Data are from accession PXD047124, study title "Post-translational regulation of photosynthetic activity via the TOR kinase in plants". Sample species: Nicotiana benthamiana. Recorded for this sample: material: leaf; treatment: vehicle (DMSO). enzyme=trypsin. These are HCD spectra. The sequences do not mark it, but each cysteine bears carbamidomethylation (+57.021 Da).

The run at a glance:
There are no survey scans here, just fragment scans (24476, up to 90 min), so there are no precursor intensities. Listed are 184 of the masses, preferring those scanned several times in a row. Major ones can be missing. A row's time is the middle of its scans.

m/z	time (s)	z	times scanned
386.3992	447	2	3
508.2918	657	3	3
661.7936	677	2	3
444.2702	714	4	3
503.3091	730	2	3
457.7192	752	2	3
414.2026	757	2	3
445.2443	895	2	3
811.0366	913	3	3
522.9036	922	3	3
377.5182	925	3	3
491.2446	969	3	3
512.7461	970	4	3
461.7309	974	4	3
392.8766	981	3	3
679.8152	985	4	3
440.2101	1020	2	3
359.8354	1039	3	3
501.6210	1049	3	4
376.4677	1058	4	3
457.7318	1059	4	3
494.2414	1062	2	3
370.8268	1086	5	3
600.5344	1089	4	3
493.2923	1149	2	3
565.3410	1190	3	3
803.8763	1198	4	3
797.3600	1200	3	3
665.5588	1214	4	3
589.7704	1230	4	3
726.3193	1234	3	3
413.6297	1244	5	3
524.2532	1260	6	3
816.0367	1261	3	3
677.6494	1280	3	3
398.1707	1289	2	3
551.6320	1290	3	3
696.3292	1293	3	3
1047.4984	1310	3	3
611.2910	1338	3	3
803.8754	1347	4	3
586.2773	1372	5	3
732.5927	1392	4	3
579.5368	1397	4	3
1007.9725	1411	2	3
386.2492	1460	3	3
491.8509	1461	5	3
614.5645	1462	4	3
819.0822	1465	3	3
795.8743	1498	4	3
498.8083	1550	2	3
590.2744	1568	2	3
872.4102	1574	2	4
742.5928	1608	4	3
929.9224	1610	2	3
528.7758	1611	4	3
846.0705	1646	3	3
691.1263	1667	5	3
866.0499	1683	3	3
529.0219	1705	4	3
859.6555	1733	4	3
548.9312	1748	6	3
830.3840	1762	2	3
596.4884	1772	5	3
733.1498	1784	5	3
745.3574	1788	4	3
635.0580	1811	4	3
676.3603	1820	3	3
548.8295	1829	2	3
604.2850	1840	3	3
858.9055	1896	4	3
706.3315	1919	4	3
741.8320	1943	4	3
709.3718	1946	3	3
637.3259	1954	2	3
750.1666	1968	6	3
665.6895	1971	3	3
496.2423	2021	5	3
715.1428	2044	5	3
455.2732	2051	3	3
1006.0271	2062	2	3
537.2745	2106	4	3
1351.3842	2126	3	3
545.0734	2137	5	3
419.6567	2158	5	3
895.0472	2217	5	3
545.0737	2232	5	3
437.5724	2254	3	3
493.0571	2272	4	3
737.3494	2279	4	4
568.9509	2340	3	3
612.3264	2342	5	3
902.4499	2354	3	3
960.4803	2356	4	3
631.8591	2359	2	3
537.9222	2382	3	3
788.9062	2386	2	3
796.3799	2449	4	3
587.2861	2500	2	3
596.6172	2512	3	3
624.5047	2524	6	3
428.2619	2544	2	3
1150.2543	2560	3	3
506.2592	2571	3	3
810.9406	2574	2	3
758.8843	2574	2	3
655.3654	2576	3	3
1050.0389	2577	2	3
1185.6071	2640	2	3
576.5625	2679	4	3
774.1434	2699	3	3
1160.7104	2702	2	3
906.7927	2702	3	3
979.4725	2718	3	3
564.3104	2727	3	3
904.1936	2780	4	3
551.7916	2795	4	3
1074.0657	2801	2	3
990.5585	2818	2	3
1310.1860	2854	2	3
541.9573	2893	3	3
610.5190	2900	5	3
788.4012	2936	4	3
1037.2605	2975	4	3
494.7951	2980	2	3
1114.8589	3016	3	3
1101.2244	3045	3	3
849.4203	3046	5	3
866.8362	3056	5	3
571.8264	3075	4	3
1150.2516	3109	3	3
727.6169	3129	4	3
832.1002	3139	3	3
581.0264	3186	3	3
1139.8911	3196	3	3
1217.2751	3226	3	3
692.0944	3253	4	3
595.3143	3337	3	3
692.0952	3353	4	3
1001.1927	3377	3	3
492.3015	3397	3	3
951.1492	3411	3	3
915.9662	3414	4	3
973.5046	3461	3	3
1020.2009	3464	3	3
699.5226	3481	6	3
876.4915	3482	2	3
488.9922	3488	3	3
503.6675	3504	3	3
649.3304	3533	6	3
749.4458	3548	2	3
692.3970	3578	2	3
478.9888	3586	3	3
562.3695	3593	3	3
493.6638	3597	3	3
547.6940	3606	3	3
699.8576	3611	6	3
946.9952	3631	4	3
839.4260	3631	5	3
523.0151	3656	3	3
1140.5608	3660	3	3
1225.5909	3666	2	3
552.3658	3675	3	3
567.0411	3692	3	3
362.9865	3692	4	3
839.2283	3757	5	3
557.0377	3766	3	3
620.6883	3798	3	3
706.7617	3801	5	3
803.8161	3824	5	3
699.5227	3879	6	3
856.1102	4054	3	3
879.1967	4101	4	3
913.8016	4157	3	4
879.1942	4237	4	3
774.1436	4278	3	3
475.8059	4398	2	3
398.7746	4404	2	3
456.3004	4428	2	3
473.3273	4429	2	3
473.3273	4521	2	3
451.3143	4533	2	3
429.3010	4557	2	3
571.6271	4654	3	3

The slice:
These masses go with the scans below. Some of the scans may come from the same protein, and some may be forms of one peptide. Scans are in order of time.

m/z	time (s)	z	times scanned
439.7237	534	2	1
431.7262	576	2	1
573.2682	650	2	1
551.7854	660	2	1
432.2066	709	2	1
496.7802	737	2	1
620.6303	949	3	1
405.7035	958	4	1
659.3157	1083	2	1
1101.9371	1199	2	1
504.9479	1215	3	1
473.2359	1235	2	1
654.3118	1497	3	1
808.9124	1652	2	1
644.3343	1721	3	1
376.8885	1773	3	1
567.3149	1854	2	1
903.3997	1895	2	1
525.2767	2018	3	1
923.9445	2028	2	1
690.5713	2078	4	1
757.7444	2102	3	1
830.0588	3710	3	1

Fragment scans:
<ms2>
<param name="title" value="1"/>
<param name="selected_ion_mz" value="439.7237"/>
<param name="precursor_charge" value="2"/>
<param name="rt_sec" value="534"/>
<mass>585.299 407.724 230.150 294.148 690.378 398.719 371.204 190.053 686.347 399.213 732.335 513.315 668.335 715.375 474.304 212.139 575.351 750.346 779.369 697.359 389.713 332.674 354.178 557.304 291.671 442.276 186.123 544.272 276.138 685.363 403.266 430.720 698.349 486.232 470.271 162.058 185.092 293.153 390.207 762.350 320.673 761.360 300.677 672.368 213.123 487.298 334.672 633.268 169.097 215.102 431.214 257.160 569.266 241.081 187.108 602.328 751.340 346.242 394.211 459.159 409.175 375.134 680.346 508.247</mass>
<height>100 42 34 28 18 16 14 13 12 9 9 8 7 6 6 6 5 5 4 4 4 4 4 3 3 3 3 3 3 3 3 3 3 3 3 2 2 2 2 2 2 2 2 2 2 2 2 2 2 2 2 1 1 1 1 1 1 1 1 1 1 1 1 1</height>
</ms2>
Annotated peaks:
mz,ion
294.148,y2+ +M(ox)K
409.175,y3+ +D
508.247,y4+ +V
332.674,y5++ +R
779.369,y6+ +D
215.102,b2+ +VD
371.204,b3+ +R
470.271,b4+ +V
585.299,b5+ +D
293.153,b5++
732.335,b6+ +M(ox)
230.150,y2-CH4SO+
276.138,y2-H2O+
300.677,y5-CH4SO++
715.375,y6-CH4SO+
761.360,y6-H2O+
762.350,y6-NH3+
354.178,b3-NH3+
668.335,b6-CH4SO+
187.108,a2+
442.276,a4+
557.304,a5+
407.724,p-CH4SO++
430.720,p-H2O++
431.214,p-NH3++
486.232,int(DRVD)
Matches:
- VDRVDM(ox)K (prob. 99%)
Protein: Serine/arginine-rich splicing factor RS31 isoform X1 (LOC107770246, A0A1S3XYU6, Nicotiana tabacum)

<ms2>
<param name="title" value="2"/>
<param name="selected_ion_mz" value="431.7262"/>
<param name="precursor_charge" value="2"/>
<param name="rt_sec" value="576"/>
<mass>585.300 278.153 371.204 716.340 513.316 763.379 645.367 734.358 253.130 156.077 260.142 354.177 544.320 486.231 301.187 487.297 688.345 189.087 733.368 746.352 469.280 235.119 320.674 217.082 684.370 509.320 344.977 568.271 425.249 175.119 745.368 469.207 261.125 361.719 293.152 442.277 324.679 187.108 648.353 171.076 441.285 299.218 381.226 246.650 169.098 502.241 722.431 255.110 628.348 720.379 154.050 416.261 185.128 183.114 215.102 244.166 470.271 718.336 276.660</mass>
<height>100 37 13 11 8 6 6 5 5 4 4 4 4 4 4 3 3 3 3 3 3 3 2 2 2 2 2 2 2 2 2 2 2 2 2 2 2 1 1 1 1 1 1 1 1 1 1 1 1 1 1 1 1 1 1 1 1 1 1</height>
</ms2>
Against scan 1, this peptide measures about 16.00 Da lighter. Shared peaks include that scan's b2+, b3+, b4+, b5+ and b5++. Moved by the same mass, divided by the ion's charge: scan 1's b6+ to 716.340, y2+ to 278.153, y5++ to 324.679, y6+ to 763.379.
Annotated peaks:
mz,ion
278.153,y2+ +MK
648.353,y5+ +RVD
324.679,y5++
763.379,y6+ +D
215.102,b2+ +VD
371.204,b3+ +R
470.271,b4+ +V
585.300,b5+ +D
293.152,b5++
716.340,b6+ +M
260.142,y2-H2O+
261.125,y2-NH3+
745.368,y6-H2O+
746.352,y6-NH3+
354.177,b3-NH3+
568.271,b5-NH3+
187.108,a2+
442.277,a4+
688.345,a6+
486.231,int(DRVD)
502.241,int(RVDM)
Matches:
- VDRVDMK (prob. 99%)
Protein: Serine/arginine-rich splicing factor RS31 isoform X1 (LOC107770246, A0A1S3XYU6, Nicotiana tabacum)

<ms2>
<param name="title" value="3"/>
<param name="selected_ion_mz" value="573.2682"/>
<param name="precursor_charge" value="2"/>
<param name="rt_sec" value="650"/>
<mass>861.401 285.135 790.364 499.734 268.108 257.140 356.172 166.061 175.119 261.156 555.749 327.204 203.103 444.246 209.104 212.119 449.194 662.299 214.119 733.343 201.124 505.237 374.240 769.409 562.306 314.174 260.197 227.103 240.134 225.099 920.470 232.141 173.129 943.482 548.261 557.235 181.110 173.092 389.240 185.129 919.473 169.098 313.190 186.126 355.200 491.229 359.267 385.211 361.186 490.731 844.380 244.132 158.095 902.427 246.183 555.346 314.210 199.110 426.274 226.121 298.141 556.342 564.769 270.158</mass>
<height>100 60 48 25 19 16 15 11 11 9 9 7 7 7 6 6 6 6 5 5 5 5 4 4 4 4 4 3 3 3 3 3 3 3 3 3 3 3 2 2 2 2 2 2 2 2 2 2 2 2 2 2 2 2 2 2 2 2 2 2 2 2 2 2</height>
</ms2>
Annotated peaks:
mz,ion
733.343,y6+
790.364,y7+ +G
861.401,y8+ +A
499.734,y9++ +H
285.135,b2+ +FH
356.172,b3+ +A
490.731,y9-H2O++
257.140,a2+
181.110,int(HA-CO)
209.104,int(HA)
226.121,int(AGP)
491.229,y9-H2O++ isotope
Matches:
- FHAGPPYEDI (prob. 40%)
- none of these (prob. 60%)
Protein: Splicing factor Cactin (LOC104237733, A0A1U7XTK6, Nicotiana sylvestris), if the peptide is right

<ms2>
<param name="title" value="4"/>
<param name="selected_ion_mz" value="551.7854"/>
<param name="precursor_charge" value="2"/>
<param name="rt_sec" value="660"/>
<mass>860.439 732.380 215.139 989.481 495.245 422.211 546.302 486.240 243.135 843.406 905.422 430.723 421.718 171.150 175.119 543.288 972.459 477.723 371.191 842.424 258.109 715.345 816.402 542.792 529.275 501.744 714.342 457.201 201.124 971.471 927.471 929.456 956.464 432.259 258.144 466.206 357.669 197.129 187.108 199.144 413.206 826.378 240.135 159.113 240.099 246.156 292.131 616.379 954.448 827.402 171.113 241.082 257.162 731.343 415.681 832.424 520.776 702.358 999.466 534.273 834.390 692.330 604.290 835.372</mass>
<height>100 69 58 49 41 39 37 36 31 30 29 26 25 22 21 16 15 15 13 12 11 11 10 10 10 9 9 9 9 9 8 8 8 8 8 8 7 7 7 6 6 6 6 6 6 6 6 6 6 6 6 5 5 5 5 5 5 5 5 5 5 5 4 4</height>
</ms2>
Annotated peaks:
mz,ion
432.259,y3+ +REK
546.302,y4+ +N
732.380,y5+ +W
860.439,y6+ +Q
430.723,y6++
989.481,y7+ +E
495.245,y7++
243.135,b2+ +IE
371.191,b3+ +Q
956.464,b7+
258.144,y2-H2O+
529.275,y4-NH3+
842.424,y6-H2O+
843.406,y6-NH3+
421.718,y6-H2O++
422.211,y6-NH3++
971.471,y7-H2O+
972.459,y7-NH3+
486.240,y7-H2O++
215.139,a2+
240.099,int(EQ-H2O)
258.109,int(EQ)
Matches:
- IEQWNREK (prob. 99%)
Protein: Splicing factor U2af small subunit B-like (LOC104212648, A0A1U7VEM4, Nicotiana sylvestris)

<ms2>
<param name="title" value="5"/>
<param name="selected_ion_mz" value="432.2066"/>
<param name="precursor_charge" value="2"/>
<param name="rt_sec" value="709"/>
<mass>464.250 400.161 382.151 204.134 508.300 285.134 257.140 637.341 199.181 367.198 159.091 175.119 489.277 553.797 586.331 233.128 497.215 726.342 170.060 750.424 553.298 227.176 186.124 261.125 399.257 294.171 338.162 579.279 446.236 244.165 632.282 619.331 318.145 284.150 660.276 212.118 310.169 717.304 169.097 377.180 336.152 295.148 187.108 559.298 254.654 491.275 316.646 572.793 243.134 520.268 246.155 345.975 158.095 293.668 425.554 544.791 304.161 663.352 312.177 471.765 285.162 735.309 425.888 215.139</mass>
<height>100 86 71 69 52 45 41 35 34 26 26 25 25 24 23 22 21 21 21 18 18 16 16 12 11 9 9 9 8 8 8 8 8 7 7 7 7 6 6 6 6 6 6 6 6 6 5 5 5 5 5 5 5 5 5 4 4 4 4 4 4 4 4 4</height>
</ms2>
Annotated peaks:
mz,ion
204.134,y2+ +GK
367.198,y3+ +Y
464.250,y4+ +P
579.279,y5+ +D
726.342,y6+ +F
285.134,b2+ +HF
400.161,b3+ +D
497.215,b4+ +P
660.276,b5+ +Y
717.304,b6+ +G
186.124,y2-H2O+
187.108,y2-NH3+
446.236,y4-H2O+
382.151,b3-H2O+
257.140,a2+
632.282,a5+
233.128,int(PY-CO)
261.125,int(PY)
318.145,int(PYG)
Matches:
- HFDPYGK (prob. 99%)
Protein: Serine/arginine-rich splicing factor RS31 isoform X1 (LOC107770246, A0A1S3XYU6, Nicotiana tabacum)

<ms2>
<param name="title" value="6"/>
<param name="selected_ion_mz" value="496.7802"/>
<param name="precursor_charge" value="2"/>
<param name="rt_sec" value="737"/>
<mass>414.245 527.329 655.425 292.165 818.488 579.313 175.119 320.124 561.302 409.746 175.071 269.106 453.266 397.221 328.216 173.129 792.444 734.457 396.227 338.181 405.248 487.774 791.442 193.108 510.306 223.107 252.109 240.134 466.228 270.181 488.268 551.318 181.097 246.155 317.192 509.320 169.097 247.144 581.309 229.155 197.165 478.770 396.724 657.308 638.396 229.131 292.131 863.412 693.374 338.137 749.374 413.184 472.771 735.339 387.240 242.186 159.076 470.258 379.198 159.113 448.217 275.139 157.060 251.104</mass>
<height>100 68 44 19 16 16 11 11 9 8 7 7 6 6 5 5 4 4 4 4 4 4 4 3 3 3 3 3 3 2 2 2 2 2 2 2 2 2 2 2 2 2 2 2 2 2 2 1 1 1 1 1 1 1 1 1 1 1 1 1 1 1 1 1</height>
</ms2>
Annotated peaks:
mz,ion
175.119,y1+ +R
246.155,y2+ +A
317.192,y3+ +A
414.245,y4+ +P
527.329,y5+ +L
655.425,y6+ +K
328.216,y6++
818.488,y7+ +Y
409.746,y7++
453.266,y8++ +S
175.071,b2+ +SS
338.137,b3+ +Y
466.228,b4+ +K
579.313,b5+ +L
229.131,y2-NH3+
397.221,y4-NH3+
510.306,y5-NH3+
638.396,y6-NH3+
157.060,b2-H2O+
320.124,b3-H2O+
448.217,b4-H2O+
561.302,b5-H2O+
551.318,a5+
487.774,p-H2O++
488.268,p-NH3++
169.097,int(PA)
223.107,int(SY-CO)
240.134,int(PAA)
242.186,int(KL)
251.104,int(SY)
292.165,int(YK)
379.198,int(SYK)
405.248,int(YKL)
Matches:
- SSYKLPAAR (prob. 99%)
Protein: Histone H1-like (LOC104223694, A0A1U7WFP7, Nicotiana sylvestris)

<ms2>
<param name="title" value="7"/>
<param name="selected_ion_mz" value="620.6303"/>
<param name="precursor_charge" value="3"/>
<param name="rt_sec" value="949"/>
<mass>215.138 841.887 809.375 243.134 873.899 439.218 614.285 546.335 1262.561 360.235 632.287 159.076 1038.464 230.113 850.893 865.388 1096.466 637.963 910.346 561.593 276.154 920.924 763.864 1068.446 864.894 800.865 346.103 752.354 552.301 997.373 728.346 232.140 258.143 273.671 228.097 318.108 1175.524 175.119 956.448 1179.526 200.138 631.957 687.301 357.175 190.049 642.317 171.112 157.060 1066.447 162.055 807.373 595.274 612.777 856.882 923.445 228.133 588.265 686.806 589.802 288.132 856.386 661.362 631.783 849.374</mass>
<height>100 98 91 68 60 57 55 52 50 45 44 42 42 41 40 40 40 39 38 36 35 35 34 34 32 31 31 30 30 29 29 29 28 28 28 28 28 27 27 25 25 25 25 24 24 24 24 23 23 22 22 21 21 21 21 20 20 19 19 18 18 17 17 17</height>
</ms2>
Annotated peaks:
mz,ion
276.154,y2+ +EK
439.218,y3+ +Y
552.301,y4+ +I
923.445,y7+ +NQE
1038.464,y8+ +D
1175.524,y9+ +H
588.265,y9++
1262.561,y10+ +S
631.783,y10++
752.354,y12++ +LQ
809.375,y13++ +N
873.899,y14++ +E
243.134,b2+ +IE
357.175,b3+ +N
1179.526,b10+
258.143,y2-H2O+
686.806,y11-H2O++
687.301,y11-NH3++
800.865,y13-NH3++
864.894,y14-H2O++
865.388,y14-NH3++
215.138,a2+
Matches:
- IENLQSHDNQEIYEK (prob. 99%)
Protein: a variant or close relative of Importin subunit alpha (LOC104242786, A0A1U7XZ47, Nicotiana sylvestris)

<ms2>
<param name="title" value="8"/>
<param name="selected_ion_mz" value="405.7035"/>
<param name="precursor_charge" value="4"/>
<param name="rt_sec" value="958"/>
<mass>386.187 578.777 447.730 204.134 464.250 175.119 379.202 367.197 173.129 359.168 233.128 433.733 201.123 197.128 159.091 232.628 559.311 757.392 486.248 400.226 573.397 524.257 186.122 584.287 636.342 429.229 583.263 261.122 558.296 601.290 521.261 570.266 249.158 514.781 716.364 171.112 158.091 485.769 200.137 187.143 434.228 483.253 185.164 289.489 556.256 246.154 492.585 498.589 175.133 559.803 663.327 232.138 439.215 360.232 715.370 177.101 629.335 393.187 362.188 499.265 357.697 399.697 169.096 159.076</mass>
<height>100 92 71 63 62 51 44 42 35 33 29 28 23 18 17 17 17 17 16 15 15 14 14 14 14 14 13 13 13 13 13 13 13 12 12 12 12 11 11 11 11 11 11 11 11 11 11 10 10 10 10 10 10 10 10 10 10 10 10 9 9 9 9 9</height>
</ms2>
Compared with scan 5, the neutral mass is about 756.39 Da heavier. The peaks in common include that scan's y2+, y3+ and y4+.
Annotated peaks:
mz,ion
204.134,y2+ +GK
367.197,y3+ +Y
464.250,y4+ +P
232.628,y4++
359.168,b3+ +SRD
601.290,b5+ +IE
757.392,b6+ +R
379.202,b6++
447.730,b7++ +H
521.261,b8++ +F
578.777,b9++ +D
386.187,b9+++
186.122,y2-H2O+
439.215,b7-NH3++
570.266,b9-NH3++
233.128,int(PY-CO)
261.122,int(PY)
Matches:
- SRDIERHFDPYGK (prob. 99%)
Protein: Serine/arginine-rich splicing factor RS31 isoform X1 (LOC107770246, A0A1S3XYU6, Nicotiana tabacum)

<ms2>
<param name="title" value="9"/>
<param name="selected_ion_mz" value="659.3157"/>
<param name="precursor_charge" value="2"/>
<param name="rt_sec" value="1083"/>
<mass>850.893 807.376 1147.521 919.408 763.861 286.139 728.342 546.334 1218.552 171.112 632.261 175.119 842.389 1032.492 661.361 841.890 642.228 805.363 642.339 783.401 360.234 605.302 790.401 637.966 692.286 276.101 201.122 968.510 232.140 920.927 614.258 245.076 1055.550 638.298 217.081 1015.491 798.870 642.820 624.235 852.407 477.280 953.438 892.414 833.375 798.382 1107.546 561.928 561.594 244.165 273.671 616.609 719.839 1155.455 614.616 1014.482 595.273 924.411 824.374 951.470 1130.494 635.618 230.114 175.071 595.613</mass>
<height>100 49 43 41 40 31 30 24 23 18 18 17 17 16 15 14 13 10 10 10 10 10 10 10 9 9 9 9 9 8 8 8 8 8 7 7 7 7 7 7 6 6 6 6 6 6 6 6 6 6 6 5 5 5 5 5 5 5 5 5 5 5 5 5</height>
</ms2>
Annotated peaks:
mz,ion
692.286,y6+
805.363,y7+ +L
919.408,y8+ +N
1032.492,y9+ +I
1147.521,y10+ +D
1218.552,y11+ +A
171.112,b2+ +VA
286.139,b3+ +D
968.510,b9+
1055.550,b10+ +S
245.076,y2-H2O+
1014.482,y9-H2O+
1130.494,y10-NH3+
Matches:
- VADINLRGESED (prob. 99%)
Protein: DNA-damage-repair/toleration protein DRT100-like precursor (LRR1, D2CFI9, Nicotiana tabacum)

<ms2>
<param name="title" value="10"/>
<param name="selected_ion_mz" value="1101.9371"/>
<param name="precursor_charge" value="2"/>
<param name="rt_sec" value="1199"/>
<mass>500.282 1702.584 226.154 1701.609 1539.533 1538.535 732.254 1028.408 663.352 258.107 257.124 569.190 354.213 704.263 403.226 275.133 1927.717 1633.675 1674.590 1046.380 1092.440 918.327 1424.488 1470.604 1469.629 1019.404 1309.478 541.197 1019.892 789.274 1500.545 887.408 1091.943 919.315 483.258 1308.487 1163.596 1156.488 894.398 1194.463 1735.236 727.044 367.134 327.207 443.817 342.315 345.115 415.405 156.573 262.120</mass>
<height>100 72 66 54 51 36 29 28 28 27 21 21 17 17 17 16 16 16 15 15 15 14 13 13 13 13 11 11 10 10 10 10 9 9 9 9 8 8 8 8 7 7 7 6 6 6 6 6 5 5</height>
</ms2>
Annotated peaks:
mz,ion
275.133,y2+ +QQ
403.226,y3+ +K
500.282,y4+ +P
663.352,y5+ +Y
1470.604,y12+
1633.675,y13+ +Y
569.190,b6+
732.254,b7+ +Y
789.274,b8+ +G
918.327,b9+ +E
1309.478,b12+ +Q(deam)FD
1424.488,b13+ +D
1539.533,b14+ +D
1702.584,b15+ +Y
1927.717,b17+ +PK
1028.408,b18++ +Q
257.124,y2-H2O+
258.107,y2-NH3+
483.258,y4-NH3+
1019.404,b18-H2O++
1019.892,b18-NH3++
541.197,a6+
704.263,a7+
1674.590,a15+
1092.440,p-H2O++
226.154,int(PK)
354.213,int(PKQ)
367.134,int(GGDH)
Matches:
- SDGGDHYGEQ(deam)FDDDYPKQQ selected as M+1 (prob. 80%)
- SDGGDHYGEQFDDDYPKQQ selected as M+2 (prob. 10%)
Deamidation and a 13C precursor both add about 1 Da.
Protein: Splicing factor U2af small subunit B-like (LOC104212648, A0A1U7VEM4, Nicotiana sylvestris)

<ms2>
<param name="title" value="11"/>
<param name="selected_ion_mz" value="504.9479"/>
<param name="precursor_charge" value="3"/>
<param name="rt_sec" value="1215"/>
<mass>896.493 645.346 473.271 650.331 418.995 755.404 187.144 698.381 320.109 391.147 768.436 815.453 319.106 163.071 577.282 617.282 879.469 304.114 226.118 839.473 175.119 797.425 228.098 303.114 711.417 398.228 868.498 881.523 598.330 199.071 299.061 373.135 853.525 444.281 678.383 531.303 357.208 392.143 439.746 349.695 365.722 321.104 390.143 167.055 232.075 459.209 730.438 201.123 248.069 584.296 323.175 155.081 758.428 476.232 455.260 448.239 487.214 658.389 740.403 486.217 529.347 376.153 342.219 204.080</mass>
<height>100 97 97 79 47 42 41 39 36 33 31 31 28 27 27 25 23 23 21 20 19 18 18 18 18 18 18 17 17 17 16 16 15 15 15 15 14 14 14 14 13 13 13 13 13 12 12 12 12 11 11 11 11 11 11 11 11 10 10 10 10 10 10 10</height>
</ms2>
Annotated peaks:
mz,ion
473.271,y5+
698.381,y7+ +PQ
349.695,y7++
755.404,y8+ +G
531.303,b4+
645.346,b5+ +N
323.175,b5++
758.428,b6+ +L
815.453,b7+ +G
455.260,y5-H2O+
448.239,b8-NH3++
730.438,a6+
226.118,int(PGA)
Matches:
- FRLNNLGPQPGATK (prob. 90%)
Protein: 50S ribosomal protein L15, chloroplastic (LOC104248610, A0A1U7YWT3, Nicotiana sylvestris)

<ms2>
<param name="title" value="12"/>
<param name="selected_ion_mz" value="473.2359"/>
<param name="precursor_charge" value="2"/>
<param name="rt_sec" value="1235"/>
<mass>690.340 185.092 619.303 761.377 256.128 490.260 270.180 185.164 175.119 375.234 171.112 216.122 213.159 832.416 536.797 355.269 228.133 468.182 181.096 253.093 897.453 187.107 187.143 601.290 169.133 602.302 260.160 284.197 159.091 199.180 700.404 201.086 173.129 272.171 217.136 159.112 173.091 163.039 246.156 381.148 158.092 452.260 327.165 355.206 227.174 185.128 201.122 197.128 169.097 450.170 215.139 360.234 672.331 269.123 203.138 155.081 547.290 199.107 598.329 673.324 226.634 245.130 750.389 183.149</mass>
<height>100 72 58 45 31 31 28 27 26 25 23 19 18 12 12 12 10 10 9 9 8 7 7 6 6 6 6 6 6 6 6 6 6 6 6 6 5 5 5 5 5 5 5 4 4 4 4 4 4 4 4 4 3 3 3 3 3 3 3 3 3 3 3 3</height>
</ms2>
Annotated peaks: none made
Matches: no peptide assigned

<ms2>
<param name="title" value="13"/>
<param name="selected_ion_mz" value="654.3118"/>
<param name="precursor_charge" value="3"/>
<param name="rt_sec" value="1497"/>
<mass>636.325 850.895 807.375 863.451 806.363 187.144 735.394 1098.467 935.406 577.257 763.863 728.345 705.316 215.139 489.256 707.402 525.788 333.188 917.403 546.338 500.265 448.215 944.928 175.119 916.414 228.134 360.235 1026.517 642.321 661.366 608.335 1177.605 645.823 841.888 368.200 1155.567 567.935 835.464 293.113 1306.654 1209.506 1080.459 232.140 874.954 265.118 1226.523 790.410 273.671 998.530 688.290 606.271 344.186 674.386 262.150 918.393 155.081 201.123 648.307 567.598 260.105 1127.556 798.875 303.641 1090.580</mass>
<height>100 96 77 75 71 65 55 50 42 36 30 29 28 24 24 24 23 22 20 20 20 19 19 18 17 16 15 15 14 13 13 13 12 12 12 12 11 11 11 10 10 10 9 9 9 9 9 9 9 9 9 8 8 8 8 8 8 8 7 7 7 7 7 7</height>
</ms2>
Annotated peaks:
mz,ion
175.119,y1+ +R
262.150,y2+ +S
333.188,y3+ +A
448.215,y4+ +D
577.257,y5+ +E
705.316,y6+ +Q
806.363,y7+ +T
935.406,y8+ +E
1098.467,y9+ +Y
1226.523,y10+ +Q
489.256,b4+
636.325,b5+ +F
735.394,b6+ +V
368.200,b6++
863.451,b7+ +Q
1026.517,b8+ +Y
1155.567,b9+ +E
688.290,y6-NH3+
917.403,y8-H2O+
1080.459,y9-H2O+
1209.506,y10-NH3+
707.402,a6+
1127.556,a9+
648.307,p-H2O+++
228.134,int(VQ)
265.118,int(YE-CO)
293.113,int(YE)
Matches:
- RNFAFVQYETQEDASR (prob. 99%)
Protein: Serine/arginine-rich splicing factor RS31 isoform X1 (LOC107770246, A0A1S3XYU6, Nicotiana tabacum)
Likely co-fragmented peptide: TITLEVESSDTIDNVKAK, charge 3, m/z 655.01; its peaks: b2+ 215.139, y6+ 674.386, y10+ 1090.580, y11+ 1177.605, y12+ 1306.654

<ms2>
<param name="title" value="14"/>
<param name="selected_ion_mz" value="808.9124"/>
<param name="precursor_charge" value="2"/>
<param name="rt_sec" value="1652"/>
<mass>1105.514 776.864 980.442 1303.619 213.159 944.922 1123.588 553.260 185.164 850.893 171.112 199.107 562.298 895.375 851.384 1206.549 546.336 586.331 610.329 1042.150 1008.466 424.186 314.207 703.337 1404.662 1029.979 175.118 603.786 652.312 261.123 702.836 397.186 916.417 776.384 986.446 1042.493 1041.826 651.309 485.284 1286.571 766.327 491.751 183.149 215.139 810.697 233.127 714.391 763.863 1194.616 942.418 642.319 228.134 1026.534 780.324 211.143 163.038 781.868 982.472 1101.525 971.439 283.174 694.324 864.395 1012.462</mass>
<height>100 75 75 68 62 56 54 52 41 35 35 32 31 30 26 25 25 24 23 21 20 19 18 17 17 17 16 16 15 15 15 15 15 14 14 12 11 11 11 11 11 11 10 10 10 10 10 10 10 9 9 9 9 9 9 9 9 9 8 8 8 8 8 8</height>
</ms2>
Annotated peaks:
mz,ion
651.309,y5+
766.327,y6+ +D
895.375,y7+ +E
1008.466,y8+ +L
1105.514,y9+ +P
553.260,y9++
1206.549,y10+ +T
603.786,y10++
1303.619,y11+ +P
652.312,y11++
1404.662,y12+ +T
702.836,y12++
213.159,b2+ +VL
314.207,b3+ +T
1286.571,y11-NH3+
694.324,y12-NH3++
185.164,a2+
703.337,y12++ isotope
Matches:
- VLTPTPLEDNNFEK (prob. 99%)
Protein: Splicing factor Cactin (LOC104237733, A0A1U7XTK6, Nicotiana sylvestris)

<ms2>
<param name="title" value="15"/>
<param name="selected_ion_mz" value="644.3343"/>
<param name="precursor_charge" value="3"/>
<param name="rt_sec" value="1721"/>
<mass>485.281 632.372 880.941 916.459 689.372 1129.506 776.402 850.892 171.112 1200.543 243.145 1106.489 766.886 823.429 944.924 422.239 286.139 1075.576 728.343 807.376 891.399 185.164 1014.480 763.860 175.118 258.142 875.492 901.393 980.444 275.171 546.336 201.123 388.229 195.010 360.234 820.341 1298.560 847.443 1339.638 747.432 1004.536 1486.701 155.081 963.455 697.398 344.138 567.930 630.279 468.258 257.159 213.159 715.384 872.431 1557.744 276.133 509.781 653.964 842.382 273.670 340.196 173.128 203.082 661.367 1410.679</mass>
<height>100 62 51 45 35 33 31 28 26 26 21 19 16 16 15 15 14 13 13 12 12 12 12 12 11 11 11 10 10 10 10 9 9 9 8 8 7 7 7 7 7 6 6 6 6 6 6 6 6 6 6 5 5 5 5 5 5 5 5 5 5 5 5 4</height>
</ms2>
Annotated peaks:
mz,ion
275.171,y2+ +QK
422.239,y3+ +F
632.372,y5+ +PL
766.886,y13++
823.429,y14++ +I
880.941,y15++ +D
916.459,y16++ +A
171.112,b2+ +VA
286.139,b3+ +D
257.159,y2-H2O+
872.431,y15-NH3++
258.142,a3+
Matches:
- VADINLRGESEDPLFQK (prob. 90%)
Protein: DNA-damage-repair/toleration protein DRT100-like precursor (LRR1, D2CFI9, Nicotiana tabacum)

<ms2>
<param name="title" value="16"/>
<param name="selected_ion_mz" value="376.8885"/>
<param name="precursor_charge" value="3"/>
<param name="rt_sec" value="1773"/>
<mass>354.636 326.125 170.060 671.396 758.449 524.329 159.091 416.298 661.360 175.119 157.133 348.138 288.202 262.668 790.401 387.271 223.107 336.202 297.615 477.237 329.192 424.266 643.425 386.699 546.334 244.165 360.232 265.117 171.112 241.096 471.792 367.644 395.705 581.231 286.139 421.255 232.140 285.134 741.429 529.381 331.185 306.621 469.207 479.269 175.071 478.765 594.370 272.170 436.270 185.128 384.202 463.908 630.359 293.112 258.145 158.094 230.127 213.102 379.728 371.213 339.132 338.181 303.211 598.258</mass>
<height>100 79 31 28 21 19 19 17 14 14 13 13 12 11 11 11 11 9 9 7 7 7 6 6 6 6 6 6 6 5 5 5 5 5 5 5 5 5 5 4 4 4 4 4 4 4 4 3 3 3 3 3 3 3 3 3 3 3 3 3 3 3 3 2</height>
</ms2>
Annotated peaks:
mz,ion
303.211,y2+ +RK
416.298,y3+ +L
529.381,y4+ +I
643.425,y5+ +N
758.449,y6+ +D
379.728,y6++
436.270,y7++ +I
471.792,y8++ +A
371.213,b3+ +WAI
741.429,y6-NH3+
230.127,a2+
159.091,W immonium
Matches:
- WAIDNILRK (prob. 90%)
Protein: Uncharacterized protein C167.05 (LOC104229279, A0A1U7X140, Nicotiana sylvestris)

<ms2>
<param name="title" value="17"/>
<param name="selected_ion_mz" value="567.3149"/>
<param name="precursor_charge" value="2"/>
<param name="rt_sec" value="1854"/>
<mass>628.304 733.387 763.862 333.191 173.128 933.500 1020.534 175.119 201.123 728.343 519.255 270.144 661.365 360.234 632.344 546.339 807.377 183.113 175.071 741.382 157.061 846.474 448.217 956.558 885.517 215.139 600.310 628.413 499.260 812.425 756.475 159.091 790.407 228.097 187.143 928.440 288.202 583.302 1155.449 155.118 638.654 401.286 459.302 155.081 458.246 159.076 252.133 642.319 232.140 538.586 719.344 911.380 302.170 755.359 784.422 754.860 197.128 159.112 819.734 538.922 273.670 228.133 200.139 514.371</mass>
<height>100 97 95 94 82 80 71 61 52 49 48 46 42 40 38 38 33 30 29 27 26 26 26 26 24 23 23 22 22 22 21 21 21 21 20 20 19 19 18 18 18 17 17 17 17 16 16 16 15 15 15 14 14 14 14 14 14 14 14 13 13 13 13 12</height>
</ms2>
Annotated peaks:
mz,ion
333.191,y2+ +WK
448.217,y3+ +D
519.255,y4+ +A
632.344,y5+ +I
733.387,y6+ +T
846.474,y7+ +L
933.500,y8+ +S
1020.534,y9+ +S
201.123,b2+ +LS
458.246,y8-H2O++
183.113,b2-H2O+
270.144,b3-H2O+
173.128,a2+
302.170,int(SLT)
159.091,W immonium
Matches:
- LSSLTIADWK (prob. 99%)
Protein: DNA-damage-repair/toleration protein DRT100-like precursor (LRR1, D2CFI9, Nicotiana tabacum)

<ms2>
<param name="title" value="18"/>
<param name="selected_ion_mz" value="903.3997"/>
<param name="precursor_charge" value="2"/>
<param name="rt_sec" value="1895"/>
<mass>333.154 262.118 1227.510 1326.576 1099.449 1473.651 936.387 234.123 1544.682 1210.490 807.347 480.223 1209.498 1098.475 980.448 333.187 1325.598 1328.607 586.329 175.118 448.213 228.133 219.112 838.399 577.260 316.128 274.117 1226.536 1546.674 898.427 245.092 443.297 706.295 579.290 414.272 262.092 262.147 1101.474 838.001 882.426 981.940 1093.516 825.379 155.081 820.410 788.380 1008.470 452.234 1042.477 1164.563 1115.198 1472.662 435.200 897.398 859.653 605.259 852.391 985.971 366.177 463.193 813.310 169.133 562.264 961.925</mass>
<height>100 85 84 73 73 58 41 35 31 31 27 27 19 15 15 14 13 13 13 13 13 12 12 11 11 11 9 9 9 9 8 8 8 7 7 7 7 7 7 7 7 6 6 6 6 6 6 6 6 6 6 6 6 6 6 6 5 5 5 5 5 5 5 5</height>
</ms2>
Against scan 13, the neutral mass is about 155.13 Da lighter. Recurring here: scan 13's y1+, y2+, y3+, y4+ and y5+.
Annotated peaks:
mz,ion
175.118,y1+ +R
262.147,y2+ +S
333.187,y3+ +A
448.213,y4+ +D
577.260,y5+ +E
706.295,y6+ +Q(deam)
807.347,y7+ +T
936.387,y8+ +E
1099.449,y9+ +Y
1227.510,y10+ +Q
1326.576,y11+ +V
1473.651,y12+ +F
262.118,b2+ +NF
333.154,b3+ +A
480.223,b4+ +F
579.290,b5+ +V
1209.498,y10-H2O+
1210.490,y10-NH3+
245.092,b2-NH3+
316.128,b3-NH3+
463.193,b4-NH3+
562.264,b5-NH3+
234.123,a2+
219.112,int(FA)
228.133,int(VQ)
366.177,int(FAF)
Matches:
- NFAFVQYETQ(deam)EDASR (prob. 99%)
Protein: Serine/arginine-rich splicing factor RS31 isoform X1 (LOC107770246, A0A1S3XYU6, Nicotiana tabacum)

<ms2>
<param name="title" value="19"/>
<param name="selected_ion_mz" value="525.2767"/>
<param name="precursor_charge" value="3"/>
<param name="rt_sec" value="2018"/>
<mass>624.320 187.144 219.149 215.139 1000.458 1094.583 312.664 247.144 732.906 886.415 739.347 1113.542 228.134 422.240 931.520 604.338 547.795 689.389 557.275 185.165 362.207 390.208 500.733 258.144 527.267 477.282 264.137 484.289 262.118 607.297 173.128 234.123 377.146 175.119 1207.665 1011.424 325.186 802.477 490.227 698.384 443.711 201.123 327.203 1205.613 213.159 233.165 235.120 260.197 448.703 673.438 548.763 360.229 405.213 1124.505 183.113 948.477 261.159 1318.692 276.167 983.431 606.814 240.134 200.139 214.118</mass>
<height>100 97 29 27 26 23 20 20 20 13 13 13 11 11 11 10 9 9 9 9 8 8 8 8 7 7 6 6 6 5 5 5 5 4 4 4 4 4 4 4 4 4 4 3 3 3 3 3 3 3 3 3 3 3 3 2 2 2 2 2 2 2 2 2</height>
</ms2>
Annotated peaks:
mz,ion
175.119,y1+ +R
276.167,y2+ +T
390.208,y3+ +N
527.267,y4+ +H
264.137,y4++
624.320,y5+ +P
312.664,y5++
739.347,y6+ +D
886.415,y7+ +F
443.711,y7++
1000.458,y8+ +N
500.733,y8++
1113.542,y9+ +I
557.275,y9++
606.814,y10++ +V
215.139,b2+ +TL
362.207,b3+ +F
607.297,y5-NH3+
983.431,y8-NH3+
548.763,y9-NH3++
187.144,a2+
185.165,int(VI-CO)
200.139,int(IN-CO)
213.159,int(VI)
219.149,int(FV-CO)
228.134,int(IN)
233.165,int(LF-CO)
234.123,int(NF-CO)
235.120,int(PH)
247.144,int(FV)
261.159,int(LF)
262.118,int(NF)
327.203,int(VIN)
360.229,int(LFV)
377.146,int(NFD)
490.227,int(INFD)
Matches:
- TLFVINFDPHNTR (prob. 99%)
Protein: Serine/arginine-rich splicing factor RS31 isoform X1 (LOC107770246, A0A1S3XYU6, Nicotiana tabacum)

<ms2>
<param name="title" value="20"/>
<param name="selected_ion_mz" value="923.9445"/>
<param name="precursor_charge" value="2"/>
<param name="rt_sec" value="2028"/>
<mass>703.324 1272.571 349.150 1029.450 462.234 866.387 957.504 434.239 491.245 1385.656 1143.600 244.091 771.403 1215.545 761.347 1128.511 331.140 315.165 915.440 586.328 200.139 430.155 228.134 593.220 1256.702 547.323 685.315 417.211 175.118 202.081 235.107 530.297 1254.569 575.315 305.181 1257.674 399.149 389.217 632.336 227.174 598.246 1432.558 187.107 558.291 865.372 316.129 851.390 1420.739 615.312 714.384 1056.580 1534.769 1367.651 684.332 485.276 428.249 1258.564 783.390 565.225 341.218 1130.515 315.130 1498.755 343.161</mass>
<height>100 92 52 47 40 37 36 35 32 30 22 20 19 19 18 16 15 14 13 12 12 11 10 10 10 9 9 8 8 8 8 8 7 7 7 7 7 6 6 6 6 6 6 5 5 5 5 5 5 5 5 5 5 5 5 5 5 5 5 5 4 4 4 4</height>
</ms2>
Annotated peaks:
mz,ion
305.181,y3+ +SAK
491.245,y5+ +GE
703.324,y7+ +PD
866.387,y8+ +Y
1029.450,y9+ +Y
1128.511,y10+ +V
1215.545,y11+ +S
1272.571,y12+ +G
1385.656,y13+ +I
235.107,b2+ +FS
349.150,b3+ +N
462.234,b4+ +L
575.315,b5+ +I
632.336,b6+ +G
200.139,y2-H2O+
685.315,y7-H2O+
1254.569,y12-H2O+
1367.651,y13-H2O+
684.332,y13-H2O++
331.140,b3-H2O+
558.291,b5-NH3+
615.312,b6-NH3+
434.239,a4+
547.323,a5+
915.440,p-NH3++
187.107,int(SV)
202.081,int(SN)
227.174,int(LI)
228.134,int(NL)
315.165,int(SNL)
341.218,int(NLI)
399.149,int(PDGE)
428.249,int(SNLI)
Matches:
- FSNLIGSVYYPDGESAK (prob. 99%)
Protein: Ribonuclease (LOC104225617, A0A1U7WAW0, Nicotiana sylvestris)

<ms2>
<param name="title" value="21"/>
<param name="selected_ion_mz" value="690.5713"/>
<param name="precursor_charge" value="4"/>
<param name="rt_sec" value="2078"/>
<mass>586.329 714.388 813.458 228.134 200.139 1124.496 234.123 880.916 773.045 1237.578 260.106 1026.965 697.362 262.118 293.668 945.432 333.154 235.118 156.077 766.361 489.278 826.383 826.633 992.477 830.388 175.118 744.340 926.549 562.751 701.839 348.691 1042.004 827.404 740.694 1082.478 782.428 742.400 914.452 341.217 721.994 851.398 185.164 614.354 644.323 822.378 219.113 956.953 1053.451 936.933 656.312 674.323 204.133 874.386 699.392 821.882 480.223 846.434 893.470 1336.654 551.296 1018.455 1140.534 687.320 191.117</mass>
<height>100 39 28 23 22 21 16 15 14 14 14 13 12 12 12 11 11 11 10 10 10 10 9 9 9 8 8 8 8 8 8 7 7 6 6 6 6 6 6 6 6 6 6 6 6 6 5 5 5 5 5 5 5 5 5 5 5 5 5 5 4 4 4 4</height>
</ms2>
Relative to scan 18, this peptide measures about 953.47 Da heavier. The peaks in common include scan 18's b2+, b3+ and b4+.
Annotated peaks:
mz,ion
674.323,y6+
644.323,y12++
701.839,y13++ +D
766.361,y14++ +E
830.388,y15++ +Q
880.916,y16++ +T
945.432,y17++ +E
1026.965,y18++ +Y
1140.534,y20++ +VQ
262.118,b2+ +NF
333.154,b3+ +A
480.223,b4+ +F
656.312,y6-H2O+
821.882,y15-NH3++
1018.455,y18-NH3++
234.123,a2+
822.378,y15-NH3++ isotope
Matches:
- NFAFVQYETQEDASRALDATHMSK (prob. 90%)
Protein: Serine/arginine-rich splicing factor RS31 isoform X1 (LOC107770246, A0A1S3XYU6, Nicotiana tabacum)

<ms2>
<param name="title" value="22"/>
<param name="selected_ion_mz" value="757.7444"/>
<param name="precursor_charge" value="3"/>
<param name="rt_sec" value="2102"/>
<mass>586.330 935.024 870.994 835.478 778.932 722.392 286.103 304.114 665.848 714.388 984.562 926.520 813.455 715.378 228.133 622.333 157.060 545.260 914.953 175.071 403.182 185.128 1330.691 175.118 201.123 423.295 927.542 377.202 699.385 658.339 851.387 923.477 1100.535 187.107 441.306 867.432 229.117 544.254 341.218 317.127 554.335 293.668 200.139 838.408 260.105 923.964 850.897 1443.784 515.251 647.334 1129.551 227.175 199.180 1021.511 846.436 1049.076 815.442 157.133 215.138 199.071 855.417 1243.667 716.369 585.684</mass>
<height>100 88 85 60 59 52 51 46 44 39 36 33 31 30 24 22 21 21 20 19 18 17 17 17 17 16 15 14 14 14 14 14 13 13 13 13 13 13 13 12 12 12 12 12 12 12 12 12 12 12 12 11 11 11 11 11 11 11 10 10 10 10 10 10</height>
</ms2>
Annotated peaks:
mz,ion
377.202,y3+ +TEK
647.334,y6+ +AAQ
1243.667,y11+
622.333,y11++
1330.691,y12+ +S
665.848,y12++
1443.784,y13+ +L
722.392,y13++
778.932,y14++ +I
835.478,y15++ +L
870.994,y16++ +A
935.024,y17++ +Q
984.562,y18++ +V
1049.076,y19++ +E
175.071,b2+ +SS
304.114,b3+ +E
403.182,b4+ +V
157.060,b2-H2O+
286.103,b3-H2O+
157.133,int(AL-CO)
185.128,int(AL)
199.180,int(LI-CO)
200.139,int(VQ-CO)
201.123,int(LS)
227.175,int(LI)
228.133,int(VQ)
229.117,int(EV)
Matches:
- SSEVQALILSPTRELAAQTEK (prob. 99%)
Protein: RNA helicase (LOC104214871, A0A1U7VDB3, Nicotiana sylvestris)

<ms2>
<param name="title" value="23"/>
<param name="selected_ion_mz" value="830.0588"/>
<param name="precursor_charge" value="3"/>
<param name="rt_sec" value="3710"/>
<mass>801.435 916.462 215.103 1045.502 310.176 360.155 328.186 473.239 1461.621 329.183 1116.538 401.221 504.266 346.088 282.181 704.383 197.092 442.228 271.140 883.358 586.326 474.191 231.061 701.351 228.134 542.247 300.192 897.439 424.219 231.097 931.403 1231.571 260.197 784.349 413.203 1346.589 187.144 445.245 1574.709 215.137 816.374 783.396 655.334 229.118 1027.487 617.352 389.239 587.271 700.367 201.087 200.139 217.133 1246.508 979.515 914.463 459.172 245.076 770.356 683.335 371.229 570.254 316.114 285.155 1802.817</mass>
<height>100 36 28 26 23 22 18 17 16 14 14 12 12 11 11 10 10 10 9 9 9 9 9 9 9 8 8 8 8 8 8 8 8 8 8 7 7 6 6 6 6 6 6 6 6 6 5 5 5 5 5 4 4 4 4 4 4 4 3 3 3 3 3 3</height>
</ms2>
Annotated peaks:
mz,ion
260.197,y2+ +LK
389.239,y3+ +E
504.266,y4+ +D
617.352,y5+ +L
704.383,y6+ +S
801.435,y7+ +P
401.221,y7++
916.462,y8+ +D
1045.502,y9+ +E
1116.538,y10+ +A
1231.571,y11+ +D
1346.589,y12+ +D
1461.621,y13+ +D
1574.709,y14+ +L
1802.817,y16+ +DL
215.103,b2+ +(ac)-AT
328.186,b3+ +L
442.228,b4+ +N
914.463,b8+
371.229,y3-H2O+
1027.487,y9-H2O+
197.092,b2-H2O+
310.176,b3-H2O+
424.219,b4-H2O+
784.349,b7-NH3+
897.439,b8-NH3+
300.192,a3+
187.144,int(TL-CO)
200.139,int(LN-CO)
201.087,int(AE)
215.137,int(TL)
228.134,int(LN)
229.118,int(DL)
231.061,int(DD)
245.076,int(ED)
316.114,int(DAE)
329.183,int(TLN)
346.088,int(DDD)
360.155,int(PFD)
413.203,int(DPSL)
459.172,int(LDDD)
473.239,int(PFDL)
542.247,int(PSLDE)
586.326,int(PFDLL)
655.334,int(PSLDEL)
701.351,int(PFDLLD)
Matches:
- (ac)-ATLNPFDLLDDDAEDPSLDELK (prob. 99%)
Protein: RGG repeats nuclear RNA binding protein A isoform 1 (LOC107782412, A0ABD8EX81, Nicotiana tabacum)

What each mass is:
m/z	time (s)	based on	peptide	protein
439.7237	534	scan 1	VDRVDM(ox)K	Serine/arginine-rich splicing factor RS31 isoform X1 (A0A1S3XYU6)
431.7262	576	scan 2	VDRVDMK	Serine/arginine-rich splicing factor RS31 isoform X1 (A0A1S3XYU6)
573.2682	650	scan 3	FHAGPPYEDI (only a guess)	Splicing factor Cactin (A0A1U7XTK6), if the peptide is right
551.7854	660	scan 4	IEQWNREK	Splicing factor U2af small subunit B-like (A0A1U7VEM4)
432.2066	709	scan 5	HFDPYGK	Serine/arginine-rich splicing factor RS31 isoform X1 (A0A1S3XYU6)
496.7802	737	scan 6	SSYKLPAAR	Histone H1-like (A0A1U7WFP7)
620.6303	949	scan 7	IENLQSHDNQEIYEK	a variant or close relative of Importin subunit alpha (A0A1U7XZ47)
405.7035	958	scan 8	SRDIERHFDPYGK	Serine/arginine-rich splicing factor RS31 isoform X1 (A0A1S3XYU6)
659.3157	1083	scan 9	VADINLRGESED	LRR1
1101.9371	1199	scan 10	SDGGDHYGEQ(deam)FDDDYPKQQ selected as M+1 (uncertain)	Splicing factor U2af small subunit B-like (A0A1U7VEM4)
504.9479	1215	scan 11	FRLNNLGPQPGATK	50S ribosomal protein L15, chloroplastic (A0A1U7YWT3)
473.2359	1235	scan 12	unassigned	-
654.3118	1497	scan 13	RNFAFVQYETQEDASR	Serine/arginine-rich splicing factor RS31 isoform X1 (A0A1S3XYU6)
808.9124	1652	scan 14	VLTPTPLEDNNFEK	Splicing factor Cactin (A0A1U7XTK6)
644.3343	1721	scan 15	VADINLRGESEDPLFQK	LRR1
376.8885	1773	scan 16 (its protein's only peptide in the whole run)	WAIDNILRK	Uncharacterized protein C167.05 (A0A1U7X140) (rests on one peptide)
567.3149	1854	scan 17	LSSLTIADWK	LRR1
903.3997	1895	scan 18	NFAFVQYETQ(deam)EDASR	Serine/arginine-rich splicing factor RS31 isoform X1 (A0A1S3XYU6)
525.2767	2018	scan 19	TLFVINFDPHNTR	Serine/arginine-rich splicing factor RS31 isoform X1 (A0A1S3XYU6)
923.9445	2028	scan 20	FSNLIGSVYYPDGESAK	Ribonuclease (A0A1U7WAW0)
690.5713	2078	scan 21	NFAFVQYETQEDASRALDATHMSK	Serine/arginine-rich splicing factor RS31 isoform X1 (A0A1S3XYU6)
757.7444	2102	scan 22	SSEVQALILSPTRELAAQTEK	RNA helicase (A0A1U7VDB3)
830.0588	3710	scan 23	(ac)-ATLNPFDLLDDDAEDPSLDELK	RGG repeats nuclear RNA binding protein A isoform 1 (A0ABD8EX81)

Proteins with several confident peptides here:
- Scans 1, 2, 5, 8, 13, 18, 19 and 21: 7 peptides of Serine/arginine-rich splicing factor RS31 isoform X1 (LOC107770246, A0A1S3XYU6, Nicotiana tabacum). These scans cover residues 28-34, 96-121 and 129-153 of its 353 residues.
- Scans 4 and 10: 2 peptides of Splicing factor U2af small subunit B-like (LOC104212648, A0A1U7VEM4, Nicotiana sylvestris). These scans cover residues 304-311 and 329-347 of its 347 residues.
- Scans 9, 15 and 17: 3 peptides of DNA-damage-repair/toleration protein DRT100-like precursor (LRR1, D2CFI9, Nicotiana tabacum). These scans cover residues 69-85 and 106-115 of its 365 residues.